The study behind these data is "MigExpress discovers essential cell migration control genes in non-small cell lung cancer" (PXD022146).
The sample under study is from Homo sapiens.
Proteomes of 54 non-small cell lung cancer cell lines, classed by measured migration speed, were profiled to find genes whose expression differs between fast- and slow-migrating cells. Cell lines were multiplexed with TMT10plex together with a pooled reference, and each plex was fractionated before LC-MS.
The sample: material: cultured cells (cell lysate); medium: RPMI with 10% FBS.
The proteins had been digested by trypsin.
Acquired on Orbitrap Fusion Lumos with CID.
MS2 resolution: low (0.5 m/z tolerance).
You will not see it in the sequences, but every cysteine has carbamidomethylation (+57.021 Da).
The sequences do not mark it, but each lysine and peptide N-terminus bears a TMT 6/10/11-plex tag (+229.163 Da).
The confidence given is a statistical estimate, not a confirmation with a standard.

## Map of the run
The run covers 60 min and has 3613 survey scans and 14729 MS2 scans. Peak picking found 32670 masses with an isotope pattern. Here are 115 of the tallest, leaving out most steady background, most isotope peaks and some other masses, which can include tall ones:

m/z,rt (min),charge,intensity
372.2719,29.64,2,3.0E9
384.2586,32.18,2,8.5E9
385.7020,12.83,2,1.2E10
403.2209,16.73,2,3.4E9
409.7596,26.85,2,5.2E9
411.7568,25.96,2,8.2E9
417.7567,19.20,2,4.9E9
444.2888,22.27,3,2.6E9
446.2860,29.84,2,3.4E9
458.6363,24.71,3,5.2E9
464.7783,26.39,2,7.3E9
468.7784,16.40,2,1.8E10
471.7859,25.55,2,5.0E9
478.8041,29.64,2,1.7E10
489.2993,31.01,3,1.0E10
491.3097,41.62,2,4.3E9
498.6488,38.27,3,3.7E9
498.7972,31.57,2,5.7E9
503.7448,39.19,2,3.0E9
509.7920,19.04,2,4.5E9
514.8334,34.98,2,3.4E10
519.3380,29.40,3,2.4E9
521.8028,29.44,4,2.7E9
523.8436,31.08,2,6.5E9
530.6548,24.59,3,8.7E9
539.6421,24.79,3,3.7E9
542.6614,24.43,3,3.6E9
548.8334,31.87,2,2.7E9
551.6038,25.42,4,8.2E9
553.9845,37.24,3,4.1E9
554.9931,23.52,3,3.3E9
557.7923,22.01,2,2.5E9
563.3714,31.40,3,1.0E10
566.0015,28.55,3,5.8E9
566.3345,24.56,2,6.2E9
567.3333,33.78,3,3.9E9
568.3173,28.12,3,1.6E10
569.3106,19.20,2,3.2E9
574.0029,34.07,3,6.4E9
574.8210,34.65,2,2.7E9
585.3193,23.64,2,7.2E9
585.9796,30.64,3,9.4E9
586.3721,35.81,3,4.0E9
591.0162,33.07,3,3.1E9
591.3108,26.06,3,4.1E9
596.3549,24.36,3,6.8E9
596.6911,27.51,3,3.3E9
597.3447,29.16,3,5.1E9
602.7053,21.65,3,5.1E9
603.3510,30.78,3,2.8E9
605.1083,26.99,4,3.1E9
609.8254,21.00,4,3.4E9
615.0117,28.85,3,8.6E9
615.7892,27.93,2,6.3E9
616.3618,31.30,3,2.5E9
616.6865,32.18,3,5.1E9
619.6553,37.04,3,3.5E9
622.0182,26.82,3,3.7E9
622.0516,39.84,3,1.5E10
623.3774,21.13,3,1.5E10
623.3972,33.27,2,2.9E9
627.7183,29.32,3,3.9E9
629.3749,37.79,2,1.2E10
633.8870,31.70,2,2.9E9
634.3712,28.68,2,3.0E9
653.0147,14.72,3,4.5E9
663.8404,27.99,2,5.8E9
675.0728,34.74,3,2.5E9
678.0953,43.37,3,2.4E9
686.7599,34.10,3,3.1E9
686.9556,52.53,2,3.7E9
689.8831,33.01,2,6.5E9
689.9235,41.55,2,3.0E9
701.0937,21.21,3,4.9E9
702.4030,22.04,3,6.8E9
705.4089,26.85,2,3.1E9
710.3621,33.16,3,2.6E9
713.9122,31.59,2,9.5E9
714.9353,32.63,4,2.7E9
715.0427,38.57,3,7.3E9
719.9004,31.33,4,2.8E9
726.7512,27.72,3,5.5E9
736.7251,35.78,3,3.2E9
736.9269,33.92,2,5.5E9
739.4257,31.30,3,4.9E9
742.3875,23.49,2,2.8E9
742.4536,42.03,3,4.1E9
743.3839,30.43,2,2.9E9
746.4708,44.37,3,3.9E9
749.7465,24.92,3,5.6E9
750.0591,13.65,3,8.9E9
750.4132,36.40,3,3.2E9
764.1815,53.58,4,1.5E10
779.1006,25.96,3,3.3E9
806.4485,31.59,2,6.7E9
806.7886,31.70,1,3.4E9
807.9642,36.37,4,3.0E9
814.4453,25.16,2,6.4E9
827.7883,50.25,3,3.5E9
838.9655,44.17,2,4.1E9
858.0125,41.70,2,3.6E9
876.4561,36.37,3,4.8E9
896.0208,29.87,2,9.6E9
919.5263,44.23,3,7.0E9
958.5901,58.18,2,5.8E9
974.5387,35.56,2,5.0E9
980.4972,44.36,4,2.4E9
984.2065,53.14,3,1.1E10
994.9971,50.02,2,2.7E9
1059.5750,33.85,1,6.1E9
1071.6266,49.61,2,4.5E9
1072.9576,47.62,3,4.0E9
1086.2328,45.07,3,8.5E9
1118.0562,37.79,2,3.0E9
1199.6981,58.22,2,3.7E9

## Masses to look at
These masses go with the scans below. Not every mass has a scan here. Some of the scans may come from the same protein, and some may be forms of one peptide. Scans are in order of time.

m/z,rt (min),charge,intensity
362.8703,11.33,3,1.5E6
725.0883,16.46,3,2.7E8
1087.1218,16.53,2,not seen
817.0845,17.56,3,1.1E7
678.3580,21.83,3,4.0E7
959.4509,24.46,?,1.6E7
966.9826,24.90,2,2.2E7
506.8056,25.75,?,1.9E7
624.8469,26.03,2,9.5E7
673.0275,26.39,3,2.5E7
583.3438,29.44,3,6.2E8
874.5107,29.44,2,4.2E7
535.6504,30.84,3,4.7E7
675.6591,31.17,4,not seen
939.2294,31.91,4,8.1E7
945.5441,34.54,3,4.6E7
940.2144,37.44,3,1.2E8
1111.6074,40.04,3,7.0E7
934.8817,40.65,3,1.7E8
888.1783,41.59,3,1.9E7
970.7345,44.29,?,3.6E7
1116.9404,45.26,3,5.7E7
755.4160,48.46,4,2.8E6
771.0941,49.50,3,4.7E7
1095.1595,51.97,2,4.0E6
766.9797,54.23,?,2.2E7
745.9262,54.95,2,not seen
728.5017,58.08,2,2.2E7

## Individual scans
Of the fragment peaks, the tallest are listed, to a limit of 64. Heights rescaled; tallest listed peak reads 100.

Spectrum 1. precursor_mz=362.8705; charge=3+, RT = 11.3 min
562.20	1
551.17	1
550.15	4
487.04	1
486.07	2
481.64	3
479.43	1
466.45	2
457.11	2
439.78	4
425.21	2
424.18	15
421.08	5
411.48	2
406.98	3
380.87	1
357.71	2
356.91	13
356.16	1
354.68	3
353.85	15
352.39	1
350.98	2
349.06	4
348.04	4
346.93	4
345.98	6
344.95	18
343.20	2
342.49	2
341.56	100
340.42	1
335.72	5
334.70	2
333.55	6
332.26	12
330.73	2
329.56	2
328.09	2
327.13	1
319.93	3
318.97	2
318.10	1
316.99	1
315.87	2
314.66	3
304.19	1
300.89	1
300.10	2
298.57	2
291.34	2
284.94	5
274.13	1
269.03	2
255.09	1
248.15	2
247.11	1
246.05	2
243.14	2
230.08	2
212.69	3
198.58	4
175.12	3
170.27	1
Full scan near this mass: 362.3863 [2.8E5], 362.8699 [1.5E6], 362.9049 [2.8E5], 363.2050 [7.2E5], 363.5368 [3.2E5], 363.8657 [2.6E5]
Matches:
1. GHLEM(+15.99)VR [98%]
Protein: Ankyrin repeat domain-containing protein 17 (ANKRD17, O75179)
Labelled peaks:
ion	m/z
b2	424.18
prec-H2O(3+)	356.91
y5(2+)	332.26
y3	421.08
y4	550.15
y1	175.12
b2 isotope	425.21
y4 isotope	551.17

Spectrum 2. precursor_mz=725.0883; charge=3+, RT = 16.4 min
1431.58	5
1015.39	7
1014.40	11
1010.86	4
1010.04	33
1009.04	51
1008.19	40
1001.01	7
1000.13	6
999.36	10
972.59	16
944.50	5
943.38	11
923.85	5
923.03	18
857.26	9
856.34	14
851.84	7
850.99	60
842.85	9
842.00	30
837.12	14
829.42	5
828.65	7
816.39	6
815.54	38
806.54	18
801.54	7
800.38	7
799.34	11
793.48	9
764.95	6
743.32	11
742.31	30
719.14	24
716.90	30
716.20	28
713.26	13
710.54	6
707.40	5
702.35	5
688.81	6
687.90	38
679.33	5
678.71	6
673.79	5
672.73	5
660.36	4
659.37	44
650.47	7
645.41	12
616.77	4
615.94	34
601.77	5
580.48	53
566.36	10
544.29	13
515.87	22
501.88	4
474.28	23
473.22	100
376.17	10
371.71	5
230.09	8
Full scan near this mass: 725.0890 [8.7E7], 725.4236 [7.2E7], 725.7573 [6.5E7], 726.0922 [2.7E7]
Matches:
1. VSKQEEASGGPTAPK [99%]
Protein: Vasodilator-stimulated phosphoprotein (VASP, P50552)
Labelled peaks:
ion	m/z
y2	473.22
b13(2+)	850.99
b6(2+)	580.48
b8(2+)	659.37
b12(2+)	815.54
b9(2+)	687.90
b7(2+)	615.94
y5	742.31
b13-H2O(2+)	842.00
b10(2+)	716.20
prec-H2O(3+)	719.14
y2 isotope	474.28
b5(2+)	515.87
y14(2+)	923.03
b12-H2O(2+)	806.54
y7	856.34
y3	544.29
y4	645.41
y6	799.34
y5 isotope	743.32
y9	1014.40
y8	943.38
y1	376.17
y7 isotope	857.26
b8-H2O(2+)	650.47
y6 isotope	800.38
y9 isotope	1015.39
b11(2+)	764.95
y8 isotope	944.50
b10	1431.58
y5(2+)	371.71
b10-H2O(2+)	707.40

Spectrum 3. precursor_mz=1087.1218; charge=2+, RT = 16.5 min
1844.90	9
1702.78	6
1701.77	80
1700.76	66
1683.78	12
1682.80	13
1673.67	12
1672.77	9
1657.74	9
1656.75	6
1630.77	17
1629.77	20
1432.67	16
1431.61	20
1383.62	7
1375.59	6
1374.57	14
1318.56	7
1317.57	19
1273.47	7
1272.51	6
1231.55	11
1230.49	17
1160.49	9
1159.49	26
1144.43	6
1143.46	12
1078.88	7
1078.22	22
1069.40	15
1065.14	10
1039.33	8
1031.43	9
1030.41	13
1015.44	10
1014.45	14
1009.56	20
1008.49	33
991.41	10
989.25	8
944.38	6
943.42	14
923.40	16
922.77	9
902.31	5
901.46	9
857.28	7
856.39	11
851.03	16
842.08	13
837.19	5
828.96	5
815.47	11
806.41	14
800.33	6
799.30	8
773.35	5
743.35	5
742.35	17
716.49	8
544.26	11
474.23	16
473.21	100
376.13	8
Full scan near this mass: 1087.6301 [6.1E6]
Same neutral mass as scan 2, in a different charge state and at about the same time. Recurring here: that scan's y2, y3, y5, y6, y7, y8, y9 and y14(2+).
Matches:
1. VSKQEEASGGPTAPK [90%]
Protein: Vasodilator-stimulated phosphoprotein (VASP, P50552)
Labelled peaks:
ion	m/z
y2	473.21
b13 isotope	1701.77
b13	1700.76
b6	1159.49
prec-H2O(2+)	1078.22
b12	1629.77
b10	1431.61
b8	1317.57
b7	1230.49
y5	742.35
b12 isotope	1630.77
b10 isotope	1432.67
y2 isotope	474.23
y14(2+)	923.40
b13(2+)	851.03
y9	1014.45
y8	943.42
b9	1374.57
b5	1030.41
b13-H2O	1682.80
y10	1143.46
y3	544.26
y7	856.39
b7 isotope	1231.55
b12(2+)	815.47
y9 isotope	1015.44
b4	901.46
a13	1672.77
b5 isotope	1031.43
y14	1844.90
b6 isotope	1160.49
y6	799.30
b10(2+)	716.49
y1	376.13
y7 isotope	857.28
y12-NH3	1383.62
b8 isotope	1318.56
y8 isotope	944.38
b9 isotope	1375.59
y10 isotope	1144.43
y11	1272.51
y5 isotope	743.35
b4 isotope	902.31
b3	773.35

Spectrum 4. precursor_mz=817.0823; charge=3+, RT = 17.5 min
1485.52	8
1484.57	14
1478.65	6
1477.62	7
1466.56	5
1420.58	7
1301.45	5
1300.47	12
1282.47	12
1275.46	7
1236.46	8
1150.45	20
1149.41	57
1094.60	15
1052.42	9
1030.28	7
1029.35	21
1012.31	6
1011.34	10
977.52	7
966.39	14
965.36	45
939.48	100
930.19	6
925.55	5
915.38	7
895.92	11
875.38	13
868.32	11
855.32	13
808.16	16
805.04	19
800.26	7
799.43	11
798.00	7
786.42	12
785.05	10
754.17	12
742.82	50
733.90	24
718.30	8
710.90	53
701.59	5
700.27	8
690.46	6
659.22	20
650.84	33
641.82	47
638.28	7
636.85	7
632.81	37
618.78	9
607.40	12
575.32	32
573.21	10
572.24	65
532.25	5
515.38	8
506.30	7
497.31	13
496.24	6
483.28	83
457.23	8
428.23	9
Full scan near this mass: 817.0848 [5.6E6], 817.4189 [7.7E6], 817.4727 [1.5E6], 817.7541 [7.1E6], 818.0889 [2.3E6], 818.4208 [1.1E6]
Matches:
1. EHYPVSSPSSPSPPAQPGGVSR [99%]
Protein: Ankyrin repeat domain-containing protein 17 (ANKRD17, O75179)
Labelled peaks:
ion	m/z
b16(2+)	939.48
y10(2+)	483.28
y6	572.24
y12	1149.41
y15(2+)	710.90
b12(2+)	742.82
y10	965.36
b10(2+)	650.84
y12(2+)	575.32
b12-H2O(2+)	733.90
b7	1029.35
b3	659.22
y12 isotope	1150.45
b20(2+)	1094.60
y10 isotope	966.39
b12	1484.57
b15(2+)	875.38
b5	855.32
b10-H2O	1282.47
y16(2+) or y8-NH3	754.17
b10	1300.47
b9(2+)	607.40
y19(2+)	895.92
y9	868.32
y6 isotope	573.21
b7-H2O	1011.34
y11	1052.42
y13(2+)	618.78
b5(2+)	428.23
b12 isotope	1485.52
y7	700.27
y13	1236.46
b7(2+)	515.38
y15	1420.58
b7 isotope	1030.28
y20(2+)	977.52
y17(2+)	798.00
b7-H2O isotope	1012.31
b2	496.24
b10 isotope	1301.45
b12-H2O	1466.56

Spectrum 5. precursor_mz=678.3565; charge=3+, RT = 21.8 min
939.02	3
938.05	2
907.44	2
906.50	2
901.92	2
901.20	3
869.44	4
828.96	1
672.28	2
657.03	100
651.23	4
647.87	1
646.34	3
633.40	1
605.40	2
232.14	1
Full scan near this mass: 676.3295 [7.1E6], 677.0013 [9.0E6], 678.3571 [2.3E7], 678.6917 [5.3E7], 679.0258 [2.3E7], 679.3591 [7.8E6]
Matches:
1. M(+15.99)FNGEKINYTEGR [90%]
Protein: Glucose-6-phosphate isomerase (GPI, P06744)
Labelled peaks:
ion	m/z
b11(2+)	901.92

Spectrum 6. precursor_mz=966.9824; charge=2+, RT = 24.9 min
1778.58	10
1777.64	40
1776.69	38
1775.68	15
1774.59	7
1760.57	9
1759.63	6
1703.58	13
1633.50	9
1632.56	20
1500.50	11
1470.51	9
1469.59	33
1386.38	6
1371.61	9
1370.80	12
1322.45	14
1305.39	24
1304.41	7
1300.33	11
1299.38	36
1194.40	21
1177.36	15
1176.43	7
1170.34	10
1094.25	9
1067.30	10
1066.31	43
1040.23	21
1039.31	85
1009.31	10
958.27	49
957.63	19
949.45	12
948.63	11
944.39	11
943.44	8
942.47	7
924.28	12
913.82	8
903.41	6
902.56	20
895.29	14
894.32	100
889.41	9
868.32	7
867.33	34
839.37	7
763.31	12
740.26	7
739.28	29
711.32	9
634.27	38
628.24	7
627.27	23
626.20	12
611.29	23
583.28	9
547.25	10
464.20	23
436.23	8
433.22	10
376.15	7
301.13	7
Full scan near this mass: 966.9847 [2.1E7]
Matches:
1. AYFQQGDMESNGK [99%]
Protein: Glucose-6-phosphate isomerase (GPI, P06744)
Labelled peaks:
ion	m/z
y6	894.32
b7	1039.31
prec-H2O(2+)	958.27
y8	1066.31
y4	634.27
b9	1299.38
b5	867.33
y11	1469.59
b4	739.28
y10-NH3	1305.39
b2	464.20
b3	611.29
b7 isotope	1040.23
y9	1194.40
y12	1632.56
y9-NH3	1177.36
y10	1322.45
y6 isotope	895.29
b6	924.28
y5	763.31
b9 isotope	1300.33
b11	1500.50
y7	1009.31
y8 isotope	1067.30
y3	547.25
b8	1170.34
y2	433.22
a3	583.28
y11 isotope	1470.51
y12 isotope	1633.50
a4	711.32
a2	436.23
y1	376.15
y10-H2O	1304.41
b1	301.13
a5	839.37
y9-H2O	1176.43
b4 isotope	740.26
b5 isotope	868.32
b10	1386.38

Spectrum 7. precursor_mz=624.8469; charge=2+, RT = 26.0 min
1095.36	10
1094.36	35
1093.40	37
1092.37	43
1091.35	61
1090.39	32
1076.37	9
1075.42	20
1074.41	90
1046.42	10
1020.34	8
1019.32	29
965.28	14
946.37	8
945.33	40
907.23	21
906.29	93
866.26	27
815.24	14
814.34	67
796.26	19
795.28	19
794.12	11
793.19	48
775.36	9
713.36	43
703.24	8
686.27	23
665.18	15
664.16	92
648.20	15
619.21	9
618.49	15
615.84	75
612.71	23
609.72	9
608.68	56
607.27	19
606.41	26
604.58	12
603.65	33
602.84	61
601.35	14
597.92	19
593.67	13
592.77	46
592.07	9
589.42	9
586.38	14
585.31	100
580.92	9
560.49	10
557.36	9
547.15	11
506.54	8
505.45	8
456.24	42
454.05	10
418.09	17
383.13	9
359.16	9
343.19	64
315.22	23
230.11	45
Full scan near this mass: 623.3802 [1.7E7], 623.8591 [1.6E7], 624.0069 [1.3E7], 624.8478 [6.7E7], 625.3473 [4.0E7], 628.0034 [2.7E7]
Matches:
1. LIETQMER [99%]
Protein: CCR4-NOT transcription complex subunit 3 (CNOT3, O75175)
Labelled peaks:
ion	m/z
b3	585.31
y7	906.29
y5	664.16
b7	1074.41
prec-H2O(2+)	615.84
b5	814.34
b1	343.19
y6	793.19
b2	456.24
b6	945.33
a1	315.22
b4	686.27
y7 isotope	907.23
b7 isotope	1075.42
b5-H2O	796.26
y3-NH3	418.09
y5 isotope	665.18
b5 isotope	815.24
b3 isotope	586.38
y6 isotope	794.12
a7	1046.42
a3	557.36
b6 isotope	946.37

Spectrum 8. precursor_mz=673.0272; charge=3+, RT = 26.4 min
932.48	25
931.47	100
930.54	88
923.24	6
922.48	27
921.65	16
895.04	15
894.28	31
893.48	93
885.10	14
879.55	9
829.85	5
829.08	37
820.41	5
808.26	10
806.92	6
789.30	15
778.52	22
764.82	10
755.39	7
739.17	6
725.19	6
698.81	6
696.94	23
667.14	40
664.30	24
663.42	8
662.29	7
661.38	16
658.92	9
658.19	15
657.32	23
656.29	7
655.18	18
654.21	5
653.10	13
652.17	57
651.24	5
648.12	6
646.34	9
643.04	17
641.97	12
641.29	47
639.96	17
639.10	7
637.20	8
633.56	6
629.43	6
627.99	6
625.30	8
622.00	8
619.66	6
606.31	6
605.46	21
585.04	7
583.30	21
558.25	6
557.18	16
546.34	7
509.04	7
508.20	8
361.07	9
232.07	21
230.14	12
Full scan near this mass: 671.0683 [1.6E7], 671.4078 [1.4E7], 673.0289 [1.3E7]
Matches:
1. MFNGEKINYTEGR [99%]
Protein: Glucose-6-phosphate isomerase (GPI, P06744)
Labelled peaks:
ion	m/z
b11(2+)	893.48
prec-H2O(3+)	667.14
y12(2+) or b10(2+)	829.08
b8(2+)	696.94
b9(2+)	778.52
y2	232.07
y8(2+)	605.46
b6(2+)	583.30
b7(2+)	639.96
b5	808.26
y3 or b1	361.07
y5	625.30
b2	508.20
y11(2+)	755.39

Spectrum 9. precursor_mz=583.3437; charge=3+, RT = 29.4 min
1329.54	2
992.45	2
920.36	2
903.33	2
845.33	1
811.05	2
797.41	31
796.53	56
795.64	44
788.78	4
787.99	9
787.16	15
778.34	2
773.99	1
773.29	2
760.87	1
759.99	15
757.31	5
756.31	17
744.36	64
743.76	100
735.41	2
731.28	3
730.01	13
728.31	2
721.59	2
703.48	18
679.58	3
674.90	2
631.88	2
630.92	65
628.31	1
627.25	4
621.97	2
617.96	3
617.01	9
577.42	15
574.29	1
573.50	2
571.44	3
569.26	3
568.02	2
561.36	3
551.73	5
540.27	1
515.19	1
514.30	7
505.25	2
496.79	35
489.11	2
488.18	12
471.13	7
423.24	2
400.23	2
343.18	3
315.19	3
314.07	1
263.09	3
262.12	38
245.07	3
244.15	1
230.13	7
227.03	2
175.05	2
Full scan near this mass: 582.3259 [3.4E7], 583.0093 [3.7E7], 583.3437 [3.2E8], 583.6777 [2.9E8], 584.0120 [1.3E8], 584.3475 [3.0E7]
Matches:
1. LGNIEFKPESR [99%]
Protein: Unconventional myosin-Ib (MYO1B, O43795)
Labelled peaks:
ion	m/z
b9(2+)	743.76
b7(2+)	630.92
y2	262.12
y6(2+)	496.79
y10(2+)	703.48
b5	756.31
prec-H2O(3+)	577.42
b10(2+)	787.16
y4	488.18
y4-NH3	471.13
b3	514.30
b5 isotope	757.31
b4	627.25
y7(2+)	561.36
b1	343.18
b8(2+)	679.58
a1	315.19
b6	903.33
y5(2+)	423.24
b10-H2O(2+)	778.34
y4 isotope	489.11
b2	400.23
b4 isotope	628.31
b3 isotope	515.19

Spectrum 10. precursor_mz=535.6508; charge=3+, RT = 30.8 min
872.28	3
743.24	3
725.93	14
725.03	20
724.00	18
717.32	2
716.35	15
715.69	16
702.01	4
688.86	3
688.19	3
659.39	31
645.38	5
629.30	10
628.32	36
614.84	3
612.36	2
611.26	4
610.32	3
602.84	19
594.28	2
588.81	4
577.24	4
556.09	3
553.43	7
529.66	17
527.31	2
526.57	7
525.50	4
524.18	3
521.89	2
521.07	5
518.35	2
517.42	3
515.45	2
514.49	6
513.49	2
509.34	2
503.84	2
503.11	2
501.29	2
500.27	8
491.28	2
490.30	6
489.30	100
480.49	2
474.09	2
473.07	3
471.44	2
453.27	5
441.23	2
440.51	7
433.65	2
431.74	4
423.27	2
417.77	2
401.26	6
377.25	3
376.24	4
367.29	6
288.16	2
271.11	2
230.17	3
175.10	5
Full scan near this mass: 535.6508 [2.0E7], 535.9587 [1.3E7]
Matches:
1. FLSREDQVILR [99%]
Protein: Epithelial splicing regulatory protein 2 (ESRP2, Q9H6T0)
Labelled peaks:
ion	m/z
b6(2+)	489.30
y5	628.32
b9(2+)	659.39
b8(2+)	602.84
prec-H2O(3+)	529.66
b10(2+)	715.69
y5 isotope	629.30
y4	500.27
y3	401.26
y1	175.10
b5(2+)	431.74
b3	577.24
y10(2+)	614.84
y2	288.16
y4 isotope	501.29

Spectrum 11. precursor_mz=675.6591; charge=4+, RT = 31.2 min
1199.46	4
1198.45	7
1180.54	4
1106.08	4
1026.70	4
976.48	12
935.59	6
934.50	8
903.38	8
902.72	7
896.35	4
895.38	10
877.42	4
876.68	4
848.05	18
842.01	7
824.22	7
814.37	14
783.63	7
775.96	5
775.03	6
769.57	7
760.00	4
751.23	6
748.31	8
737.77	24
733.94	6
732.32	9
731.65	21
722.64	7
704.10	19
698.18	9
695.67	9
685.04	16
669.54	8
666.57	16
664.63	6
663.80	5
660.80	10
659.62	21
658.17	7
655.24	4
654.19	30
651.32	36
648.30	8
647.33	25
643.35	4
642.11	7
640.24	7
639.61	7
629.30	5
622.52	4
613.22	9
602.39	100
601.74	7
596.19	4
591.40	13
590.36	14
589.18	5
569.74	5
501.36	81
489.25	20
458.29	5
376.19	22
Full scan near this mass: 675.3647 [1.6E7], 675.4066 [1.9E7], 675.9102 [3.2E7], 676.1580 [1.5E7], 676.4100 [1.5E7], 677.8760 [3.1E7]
Matches:
1. KLSEKLDSTDFTGTIK [90%]
Protein: Transferrin receptor protein 1 (TFRC, P02786)
Labelled peaks:
ion	m/z
b10(3+)	602.39
b11(3+)	651.32
y4	647.33
b14(3+)	737.77
y1	376.19
y2	489.25
b13(3+)	704.10
b12(3+) or b6-H2O(2+)	685.04
y3	590.36
b11(2+)	976.48
y6	895.38
y5	748.31
y4-H2O	629.30
y6 isotope	896.35
b14(2+)	1106.08
y9-H2O	1180.54
y6-H2O	877.42

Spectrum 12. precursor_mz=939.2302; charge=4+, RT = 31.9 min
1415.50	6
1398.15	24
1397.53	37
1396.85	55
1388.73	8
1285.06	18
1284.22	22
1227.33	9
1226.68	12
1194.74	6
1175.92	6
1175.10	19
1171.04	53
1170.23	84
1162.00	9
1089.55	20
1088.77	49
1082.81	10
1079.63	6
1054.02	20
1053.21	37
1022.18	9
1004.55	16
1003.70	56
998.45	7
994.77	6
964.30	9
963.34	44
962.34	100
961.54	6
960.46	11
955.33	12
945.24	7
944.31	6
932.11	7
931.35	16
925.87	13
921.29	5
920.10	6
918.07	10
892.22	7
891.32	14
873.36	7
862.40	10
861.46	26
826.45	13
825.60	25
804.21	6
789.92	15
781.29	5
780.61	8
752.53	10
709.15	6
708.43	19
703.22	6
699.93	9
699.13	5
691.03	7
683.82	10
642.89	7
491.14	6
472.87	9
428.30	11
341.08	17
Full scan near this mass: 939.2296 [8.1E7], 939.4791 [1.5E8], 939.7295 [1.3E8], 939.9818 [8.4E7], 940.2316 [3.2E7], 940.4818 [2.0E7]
Matches:
1. SNGTNTSAPQDIYAVNGIAFHPVHGTLATVGSDGR [99%]
Protein: mRNA export factor RAE1 (RAE1, P78406)
Labelled peaks:
ion	m/z
b8	962.34
y23(2+)	1170.23
y20(2+)	1003.70
y27(2+)	1396.85
y22(2+) or b30(3+)	1088.77
b8 isotope	963.34
y21(2+)	1053.21
b12-H2O	1397.53
y17(2+)	861.46
b33(3+)	1175.10
b12(2+)	708.43
b13(2+)	789.92
b7	891.32
y28(3+)	955.33
y24(2+)	1226.68
b17(2+) or b26(3+)	960.46
y18(2+)	918.07
y15(2+)	752.53
y14(2+)	683.82
y23(3+)	780.61
b7-H2O	873.36
b7 isotope	892.22
b8-NH3	945.24
b21(2+)	1194.74
b12	1415.50
b5	703.22
y22-H2O(2+)	1079.63
b8-H2O	944.31
b6	804.21
y5	491.14

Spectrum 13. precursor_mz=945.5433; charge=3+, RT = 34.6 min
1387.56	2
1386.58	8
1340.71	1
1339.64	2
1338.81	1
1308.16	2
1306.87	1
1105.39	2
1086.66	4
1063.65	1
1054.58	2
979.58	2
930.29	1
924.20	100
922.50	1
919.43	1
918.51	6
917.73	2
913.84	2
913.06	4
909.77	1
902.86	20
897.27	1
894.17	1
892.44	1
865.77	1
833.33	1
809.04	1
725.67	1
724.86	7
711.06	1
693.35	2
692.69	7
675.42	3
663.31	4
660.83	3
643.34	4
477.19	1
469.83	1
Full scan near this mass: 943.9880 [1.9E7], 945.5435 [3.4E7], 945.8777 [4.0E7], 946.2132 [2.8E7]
Matches:
1. M(+15.99)M(+15.99)ANGILKVPAINVNDSVTK [90%]
Protein: Adenosylhomocysteinase (AHCY, P23526)
Labelled peaks:
ion	m/z
y11	1386.58
b9(2+)	724.86
y13-H2O(2+)	913.06
b16(2+)	1086.66
y4	663.31
b8(2+)	675.42
y11 isotope	1387.56
y16-H2O(2+)	1054.58

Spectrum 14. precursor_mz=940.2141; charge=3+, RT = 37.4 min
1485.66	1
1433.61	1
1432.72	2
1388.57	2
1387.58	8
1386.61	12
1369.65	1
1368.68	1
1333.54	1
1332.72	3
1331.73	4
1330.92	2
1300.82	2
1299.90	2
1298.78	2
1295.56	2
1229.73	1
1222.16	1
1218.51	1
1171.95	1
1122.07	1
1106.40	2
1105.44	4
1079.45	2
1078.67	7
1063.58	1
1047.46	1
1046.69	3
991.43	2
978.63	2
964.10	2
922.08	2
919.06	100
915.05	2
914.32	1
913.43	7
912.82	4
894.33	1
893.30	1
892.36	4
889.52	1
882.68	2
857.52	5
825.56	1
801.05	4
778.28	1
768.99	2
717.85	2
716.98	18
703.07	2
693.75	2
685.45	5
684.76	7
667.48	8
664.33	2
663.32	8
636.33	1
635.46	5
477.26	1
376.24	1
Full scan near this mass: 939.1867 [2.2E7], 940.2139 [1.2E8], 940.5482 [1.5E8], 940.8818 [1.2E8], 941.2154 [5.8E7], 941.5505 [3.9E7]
Against scan 13, the neutral mass is about 15.99 Da lighter. Shared peaks include that scan's y4 and y11. Moved by the same mass, divided by the ion's charge: scan 13's b8(2+) to 667.48, b9(2+) to 716.98, b16(2+) to 1078.67.
Matches:
1. MM(+15.99)ANGILKVPAINVNDSVTK [85%]
2. M(+15.99)MANGILKVPAINVNDSVTK [10%]
The peaks do not settle the modification site.
Protein: Adenosylhomocysteinase (AHCY, P23526)
Labelled peaks for the leading candidate:
ion	m/z
b9(2+)	716.98
y11	1386.61
b8(2+)	667.48
y11 isotope	1387.58
y4	663.32
b16(2+)	1078.67
b12(2+)	857.52
b11(2+)	801.05
y8	1105.44
y6	892.36
b14(2+)	964.10
y13(2+)	922.08
y8 isotope	1106.40
y4 isotope	664.33
y6 isotope	893.30

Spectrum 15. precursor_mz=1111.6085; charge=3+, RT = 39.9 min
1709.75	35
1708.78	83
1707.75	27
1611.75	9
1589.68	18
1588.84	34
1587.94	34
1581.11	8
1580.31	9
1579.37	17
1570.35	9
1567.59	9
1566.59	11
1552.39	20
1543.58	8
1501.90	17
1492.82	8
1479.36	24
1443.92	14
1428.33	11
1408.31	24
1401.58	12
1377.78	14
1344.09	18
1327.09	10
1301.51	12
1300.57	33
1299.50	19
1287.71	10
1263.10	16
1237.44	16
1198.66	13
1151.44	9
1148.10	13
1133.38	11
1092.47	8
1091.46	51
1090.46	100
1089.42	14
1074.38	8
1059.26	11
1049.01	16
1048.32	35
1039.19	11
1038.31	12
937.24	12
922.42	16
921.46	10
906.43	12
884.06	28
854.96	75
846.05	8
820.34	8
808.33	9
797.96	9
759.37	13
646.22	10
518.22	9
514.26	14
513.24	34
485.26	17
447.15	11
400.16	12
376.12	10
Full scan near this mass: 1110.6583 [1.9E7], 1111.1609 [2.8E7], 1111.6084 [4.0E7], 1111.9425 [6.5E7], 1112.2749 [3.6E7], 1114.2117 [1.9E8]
Matches:
1. TFTTQETITNAETAKEW(+15.99)FLQAAK [60%]
2. another sequence or form [40%]
Protein: Glucose-6-phosphate isomerase (GPI, P06744), if the peptide is right
Labelled peaks:
ion	m/z
y7-H2O	1090.46
y7-H2O isotope	1091.46
b15(2+)	1048.32
y11(2+)	884.06
b22(2+)	1479.36
b20(2+)	1408.31
b19(2+)	1344.09
y22(2+)	1501.90
y8	1237.44
y18(2+)	1263.10
b21(2+)	1443.92
y20(2+)	1377.78
y17(2+)	1198.66
y16(2+)	1148.10
y5	759.37
y6	906.43
b12	1566.59
y2	447.15
y21(2+)	1428.33
y4	646.22
y1	376.12
b18(2+)	1287.71
y19(2+)	1327.09
y3	518.22
b5	808.33
b12 isotope	1567.59
b8	1151.44
y9(2+)	797.96
y22-H2O(2+)	1492.82

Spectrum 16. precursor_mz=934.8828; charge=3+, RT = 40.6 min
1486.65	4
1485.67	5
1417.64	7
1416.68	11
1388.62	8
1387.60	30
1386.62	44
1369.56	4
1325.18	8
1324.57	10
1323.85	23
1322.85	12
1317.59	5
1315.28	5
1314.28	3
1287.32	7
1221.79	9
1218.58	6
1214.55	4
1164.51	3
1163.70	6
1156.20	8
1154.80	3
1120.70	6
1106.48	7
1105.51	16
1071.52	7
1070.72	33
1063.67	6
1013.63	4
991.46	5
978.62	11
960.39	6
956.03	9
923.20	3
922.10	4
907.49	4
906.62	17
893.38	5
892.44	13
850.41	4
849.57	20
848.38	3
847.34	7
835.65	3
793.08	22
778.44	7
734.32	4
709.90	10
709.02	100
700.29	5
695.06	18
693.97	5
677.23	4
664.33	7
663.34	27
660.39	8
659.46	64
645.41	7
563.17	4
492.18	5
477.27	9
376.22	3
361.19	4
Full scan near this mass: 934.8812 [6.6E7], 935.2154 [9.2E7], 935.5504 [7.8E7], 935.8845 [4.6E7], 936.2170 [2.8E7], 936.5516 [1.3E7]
Against scan 14, the neutral mass is about 15.99 Da lighter. Shared peaks include scan 14's y4, y6, y8, y11 and y13(2+). Shifted by that mass, divided by the ion's charge: scan 14's b8(2+) to 659.46, b9(2+) to 709.02, b11(2+) to 793.08, b12(2+) to 849.57, b14(2+) to 956.03.
Matches:
1. MMANGILKVPAINVNDSVTK [99%]
Protein: Adenosylhomocysteinase (AHCY, P23526)
Labelled peaks:
ion	m/z
b9(2+)	709.02
b8(2+)	659.46
y11	1386.62
b16(2+)	1070.72
y11 isotope	1387.60
y4	663.34
b11(2+)	793.08
b12(2+)	849.57
b13(2+)	906.62
y8	1105.51
y6	892.44
y14(2+)	978.62
b9	1416.68
b14(2+)	956.03
y2	477.27
y19(2+)	1221.79
y18(2+)	1156.20
y8 isotope	1106.48
b9 isotope	1417.64
b6	847.34
y5	778.44
y4 isotope	664.33
b18(2+)	1163.70
b7	960.39
y17(2+)	1120.70
y9	1218.58
y16(2+)	1063.67
y11(2+)	693.97
y7	991.46
y6 isotope	893.38
b8	1317.59
y12	1485.67
b2	492.18
b5	734.32
b4	677.23
y13(2+)	922.10
b1	361.19
y12 isotope	1486.65
b3	563.17
b6 isotope	848.38
y1	376.22

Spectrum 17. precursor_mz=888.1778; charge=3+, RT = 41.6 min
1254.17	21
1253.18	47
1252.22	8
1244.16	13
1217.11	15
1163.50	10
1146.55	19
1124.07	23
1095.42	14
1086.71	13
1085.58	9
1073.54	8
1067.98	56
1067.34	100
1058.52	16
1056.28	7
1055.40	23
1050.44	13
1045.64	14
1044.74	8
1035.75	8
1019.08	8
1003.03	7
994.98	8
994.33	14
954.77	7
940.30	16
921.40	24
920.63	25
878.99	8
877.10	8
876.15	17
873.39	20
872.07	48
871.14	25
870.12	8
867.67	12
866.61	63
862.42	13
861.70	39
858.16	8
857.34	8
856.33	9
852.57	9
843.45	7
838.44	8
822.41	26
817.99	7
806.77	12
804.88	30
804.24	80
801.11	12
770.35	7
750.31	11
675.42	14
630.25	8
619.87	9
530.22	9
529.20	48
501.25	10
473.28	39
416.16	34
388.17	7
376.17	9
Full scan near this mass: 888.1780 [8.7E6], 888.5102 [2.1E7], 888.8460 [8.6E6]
Matches:
1. WIPGAADDSKLEVFTTPK [99%]
Protein: Protein ELYS (AHCTF1, Q8WYP5)
Labelled peaks:
ion	m/z
y16(2+)	1067.34
y10(2+)	804.24
b2	529.20
y11(2+)	861.70
y2	473.28
b1	416.16
y5	822.41
b8	1055.40
y17(2+)	1124.07
y8-NH3	1146.55
y16-H2O(2+)	1058.52
b7	940.30
b14(2+)	994.33
b16(2+)	1095.42
y4	675.42
y7	1050.44
b16-H2O(2+)	1086.71
b11(2+)	806.77
b10(2+)	750.31
y8	1163.50
a2	501.25
b2 isotope	530.22
y1	376.17
y15(2+)	1019.08
b8 isotope	1056.28
y13(2+)	954.77
a1	388.17

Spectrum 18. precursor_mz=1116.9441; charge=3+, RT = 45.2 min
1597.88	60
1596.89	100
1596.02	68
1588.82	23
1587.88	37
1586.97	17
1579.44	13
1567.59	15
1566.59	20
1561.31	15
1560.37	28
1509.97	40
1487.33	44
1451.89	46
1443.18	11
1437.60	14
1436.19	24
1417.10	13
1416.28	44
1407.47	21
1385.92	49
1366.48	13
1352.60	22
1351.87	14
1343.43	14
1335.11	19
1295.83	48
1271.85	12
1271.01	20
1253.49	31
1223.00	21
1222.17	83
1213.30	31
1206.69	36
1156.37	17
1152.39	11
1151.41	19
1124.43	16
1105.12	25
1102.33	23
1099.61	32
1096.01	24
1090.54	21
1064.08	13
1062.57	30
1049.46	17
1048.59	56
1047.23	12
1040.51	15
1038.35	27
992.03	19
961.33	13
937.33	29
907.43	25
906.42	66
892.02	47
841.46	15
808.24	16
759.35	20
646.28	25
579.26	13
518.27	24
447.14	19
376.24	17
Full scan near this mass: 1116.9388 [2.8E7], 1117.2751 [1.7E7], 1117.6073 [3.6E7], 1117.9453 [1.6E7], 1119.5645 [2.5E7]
Matches:
1. TFTTQETITNAETAKEW(+31.99)FLQAAK [90%]
Protein: Glucose-6-phosphate isomerase (GPI, P06744)
Labelled peaks:
ion	m/z
b17(2+)	1222.17
y6	906.42
b15(2+)	1048.59
y20(2+)	1385.92
b18(2+)	1295.83
y11(2+)	892.02
b21(2+)	1451.89
b22(2+)	1487.33
b20(2+)	1416.28
y22(2+)	1509.97
y17(2+)	1206.69
y15(2+)	1099.61
y8	1253.49
b6	937.33
b7	1038.35
y4	646.28
y6 isotope	907.43
y21(2+)	1436.19
y3	518.27
b19(2+)	1352.60
y15-H2O(2+)	1090.54
y18(2+)	1271.01
y5	759.35
b12	1566.59
y2	447.14
b8	1151.41
y19(2+)	1335.11
y13(2+)	992.03
y16(2+)	1156.37
y1	376.24
y7	1124.43
b5	808.24
b12 isotope	1567.59
y10(2+)	841.46
b11	1437.60
b3	579.26
b10	1366.48
b8 isotope	1152.39

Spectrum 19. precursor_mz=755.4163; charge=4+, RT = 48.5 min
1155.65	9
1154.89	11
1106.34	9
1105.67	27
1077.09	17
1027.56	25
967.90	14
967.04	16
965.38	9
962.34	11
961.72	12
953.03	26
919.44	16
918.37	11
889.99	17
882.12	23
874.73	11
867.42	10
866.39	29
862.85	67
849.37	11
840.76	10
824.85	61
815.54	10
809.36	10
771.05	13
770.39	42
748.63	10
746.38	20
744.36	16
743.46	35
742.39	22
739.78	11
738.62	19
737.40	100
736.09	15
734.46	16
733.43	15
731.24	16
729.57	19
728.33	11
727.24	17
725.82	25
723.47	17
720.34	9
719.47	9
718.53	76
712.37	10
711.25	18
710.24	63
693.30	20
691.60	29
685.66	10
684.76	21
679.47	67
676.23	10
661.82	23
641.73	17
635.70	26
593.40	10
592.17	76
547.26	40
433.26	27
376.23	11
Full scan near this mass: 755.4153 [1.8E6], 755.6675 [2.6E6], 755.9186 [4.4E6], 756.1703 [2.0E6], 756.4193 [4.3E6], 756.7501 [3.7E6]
Matches:
1. THLRDMIILPEMVGSMVGVYNGK [99%]
Protein: Small ribosomal subunit protein uS19 (RPS15, P62841)
Labelled peaks:
ion	m/z
b4	737.40
b17(3+)	718.53
y9(2+)	592.17
b21(3+)	862.85
y4	710.24
b20(3+)	824.85
b19(3+)	770.39
y3	547.26
y6	866.39
y2	433.26
b18(2+)	1105.67
b15-H2O(2+) or y16-H2O(2+)	953.03
b16(2+)	1027.56
y4-NH3	693.30
y4 isotope	711.25
b17(2+)	1077.09
b13(2+)	889.99
y12(2+)	736.09
b14(2+)	918.37
y1	376.23
y6-NH3 or y14(2+)	849.37
y5	809.36
y6 isotope	867.42
b4-NH3	720.34
y7 or b6-H2O	965.38

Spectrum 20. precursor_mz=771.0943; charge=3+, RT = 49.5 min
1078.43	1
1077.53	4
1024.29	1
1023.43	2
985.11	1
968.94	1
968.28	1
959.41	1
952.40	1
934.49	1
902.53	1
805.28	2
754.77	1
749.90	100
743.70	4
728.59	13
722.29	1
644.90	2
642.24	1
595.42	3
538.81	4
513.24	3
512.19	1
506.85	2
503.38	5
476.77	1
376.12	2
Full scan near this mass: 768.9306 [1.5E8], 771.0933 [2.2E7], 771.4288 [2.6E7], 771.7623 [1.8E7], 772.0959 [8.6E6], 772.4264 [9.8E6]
Matches:
1. LTPFM(+15.99)LGALVAM(+15.99)YEHK [90%]
Protein: Glucose-6-phosphate isomerase (GPI, P06744)
Labelled peaks:
ion	m/z
b8(2+)	538.81
b9(2+)	595.42
y6	1023.43
y6 isotope	1024.29

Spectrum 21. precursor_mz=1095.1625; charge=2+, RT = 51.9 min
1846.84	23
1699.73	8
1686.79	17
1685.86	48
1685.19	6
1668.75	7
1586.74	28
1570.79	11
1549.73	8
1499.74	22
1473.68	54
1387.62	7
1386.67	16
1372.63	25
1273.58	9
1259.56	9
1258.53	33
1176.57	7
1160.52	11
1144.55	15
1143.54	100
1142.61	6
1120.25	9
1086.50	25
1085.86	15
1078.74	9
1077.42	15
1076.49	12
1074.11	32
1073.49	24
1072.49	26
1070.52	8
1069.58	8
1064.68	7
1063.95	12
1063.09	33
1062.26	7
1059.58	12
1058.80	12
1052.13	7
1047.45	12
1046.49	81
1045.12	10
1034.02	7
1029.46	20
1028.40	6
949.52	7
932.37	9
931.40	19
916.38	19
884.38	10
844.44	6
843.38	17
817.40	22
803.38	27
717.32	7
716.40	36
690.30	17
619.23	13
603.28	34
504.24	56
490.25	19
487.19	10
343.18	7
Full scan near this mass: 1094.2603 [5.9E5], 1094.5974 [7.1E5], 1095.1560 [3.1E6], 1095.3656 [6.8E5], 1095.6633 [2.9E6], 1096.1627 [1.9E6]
Matches:
1. IFLLTNN(+0.98)NLLLADQK [80%]
2. IFLLTNNN(+0.98)LLLADQK [10%]
The peaks do not settle the modification site.
Protein: Unconventional myosin-Ib (MYO1B, O43795)
Labelled peaks for the leading candidate:
ion	m/z
y8	1143.54
b7	1046.49
y2	504.24
y11	1473.68
b13	1685.86
b4	716.40
b3	603.28
y9	1258.53
y12	1586.74
y5	803.38
y10	1372.63
y14	1846.84
b11	1499.74
b5	817.40
y7 or b7-NH3	1029.46
b2	490.25
b6	931.40
y6	916.38
b13 isotope	1686.79
y4	690.30
b10	1386.67
y8 isotope	1144.55
prec-H2O(2+)	1085.86
y3	619.23
b7 isotope	1047.45
b12	1570.79
b8	1160.52
y2-NH3	487.19
b9	1273.58
y9 isotope	1259.56
b6 isotope	932.37
y13	1699.73
b10 isotope	1387.62
b13-NH3	1668.75
b1	343.18
b4 isotope	717.32
b7-H2O	1028.40
b8-H2O	1142.61

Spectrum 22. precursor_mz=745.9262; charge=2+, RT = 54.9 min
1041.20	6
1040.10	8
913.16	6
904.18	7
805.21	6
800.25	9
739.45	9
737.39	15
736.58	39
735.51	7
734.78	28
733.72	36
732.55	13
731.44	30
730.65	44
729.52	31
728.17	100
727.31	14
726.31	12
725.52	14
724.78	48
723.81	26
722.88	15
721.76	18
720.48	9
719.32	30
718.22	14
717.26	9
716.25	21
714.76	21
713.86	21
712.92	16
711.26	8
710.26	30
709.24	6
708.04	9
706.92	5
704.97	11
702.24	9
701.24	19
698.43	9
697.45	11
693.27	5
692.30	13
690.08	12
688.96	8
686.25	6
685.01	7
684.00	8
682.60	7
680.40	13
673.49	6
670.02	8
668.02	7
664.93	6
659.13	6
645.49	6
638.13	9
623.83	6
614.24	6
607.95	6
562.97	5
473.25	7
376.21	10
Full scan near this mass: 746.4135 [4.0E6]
Matches: unassigned

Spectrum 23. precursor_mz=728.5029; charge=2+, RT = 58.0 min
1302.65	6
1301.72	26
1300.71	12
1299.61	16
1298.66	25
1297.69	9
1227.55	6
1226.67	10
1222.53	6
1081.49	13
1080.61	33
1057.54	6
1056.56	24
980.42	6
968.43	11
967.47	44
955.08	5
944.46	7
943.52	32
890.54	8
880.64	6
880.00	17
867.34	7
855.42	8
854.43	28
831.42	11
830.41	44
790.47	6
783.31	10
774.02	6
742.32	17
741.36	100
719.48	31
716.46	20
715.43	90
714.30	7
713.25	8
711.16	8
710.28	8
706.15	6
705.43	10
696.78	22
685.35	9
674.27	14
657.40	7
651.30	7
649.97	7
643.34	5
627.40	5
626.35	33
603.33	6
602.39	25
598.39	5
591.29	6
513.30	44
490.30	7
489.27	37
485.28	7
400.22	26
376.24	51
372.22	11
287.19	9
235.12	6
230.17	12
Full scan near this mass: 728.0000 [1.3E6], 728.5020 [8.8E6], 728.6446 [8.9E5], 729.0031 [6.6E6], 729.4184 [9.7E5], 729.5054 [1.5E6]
Matches:
1. GLLIDLLIK [99%]
Protein: Rab proteins geranylgeranyltransferase component A 2 (CHML, P26374) (or a close relative)
Labelled peaks:
ion	m/z
b5	741.36
y4	715.43
y1	376.24
b3	513.30
y5	830.41
b7	967.47
y2	489.27
b8	1080.61
b4	626.35
y6	943.52
prec-H2O(2+)	719.48
b6	854.43
b2	400.22
y3	602.39
y7	1056.56
y4 isotope	716.46
b5 isotope	742.32
b8 isotope	1081.49
a2	372.22
y5 isotope	831.42
b7 isotope	968.43
b1	287.19
b6 isotope	855.42
y6 isotope	944.46
y2 isotope	490.30
a3	485.28
y7 isotope	1057.54
y3 isotope	603.33
b4 isotope	627.40
a4	598.39

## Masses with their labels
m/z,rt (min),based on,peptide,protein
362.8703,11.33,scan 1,GHLEM(+15.99)VR,ANKRD17
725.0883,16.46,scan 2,VSKQEEASGGPTAPK,VASP
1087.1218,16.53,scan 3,VSKQEEASGGPTAPK,VASP
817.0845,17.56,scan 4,EHYPVSSPSSPSPPAQPGGVSR,ANKRD17
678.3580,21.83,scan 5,M(+15.99)FNGEKINYTEGR,GPI
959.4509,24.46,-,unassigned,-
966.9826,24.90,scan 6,AYFQQGDMESNGK,GPI
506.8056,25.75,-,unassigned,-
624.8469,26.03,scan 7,LIETQMER,CNOT3
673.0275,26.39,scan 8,MFNGEKINYTEGR,GPI
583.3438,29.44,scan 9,LGNIEFKPESR,MYO1B
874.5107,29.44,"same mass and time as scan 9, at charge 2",LGNIEFKPESR,MYO1B
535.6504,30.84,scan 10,FLSREDQVILR,ESRP2
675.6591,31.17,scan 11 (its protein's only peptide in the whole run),KLSEKLDSTDFTGTIK,TFRC (rests on one peptide)
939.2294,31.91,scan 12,SNGTNTSAPQDIYAVNGIAFHPVHGTLATVGSDGR,RAE1
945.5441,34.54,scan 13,M(+15.99)M(+15.99)ANGILKVPAINVNDSVTK,AHCY
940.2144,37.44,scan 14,MM(+15.99)ANGILKVPAINVNDSVTK (site uncertain),AHCY
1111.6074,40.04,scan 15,TFTTQETITNAETAKEW(+15.99)FLQAAK (uncertain),"GPI, if the peptide is right"
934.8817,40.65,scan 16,MMANGILKVPAINVNDSVTK,AHCY
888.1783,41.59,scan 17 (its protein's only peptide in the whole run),WIPGAADDSKLEVFTTPK,AHCTF1 (rests on one peptide)
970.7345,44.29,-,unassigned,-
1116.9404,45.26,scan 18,TFTTQETITNAETAKEW(+31.99)FLQAAK,GPI
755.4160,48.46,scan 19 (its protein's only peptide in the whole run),THLRDMIILPEMVGSMVGVYNGK,RPS15 (rests on one peptide)
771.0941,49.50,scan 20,LTPFM(+15.99)LGALVAM(+15.99)YEHK,GPI
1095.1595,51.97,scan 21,IFLLTNN(+0.98)NLLLADQK (site uncertain),MYO1B
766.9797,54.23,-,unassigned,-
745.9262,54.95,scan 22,unassigned,-
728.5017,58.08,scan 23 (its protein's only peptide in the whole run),GLLIDLLIK,CHML (or a close relative) (rests on one peptide)

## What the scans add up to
- Scans 1 and 4: 2 peptides of Ankyrin repeat domain-containing protein 17 (ANKRD17, O75179). These scans cover residues 412-418 and 2036-2057 of its 2603 residues.
- Scans 5, 6, 8, 18 and 20: 4 peptides of Glucose-6-phosphate isomerase (GPI, P06744). These scans cover residues 84-96, 212-234, 350-362 and 482-497 of its 558 residues. Scan 15 may belong here too.
- Scans 9 and 21: 2 peptides of Unconventional myosin-Ib (MYO1B, O43795). These scans cover residues 281-291 and 1007-1021 of its 1136 residues.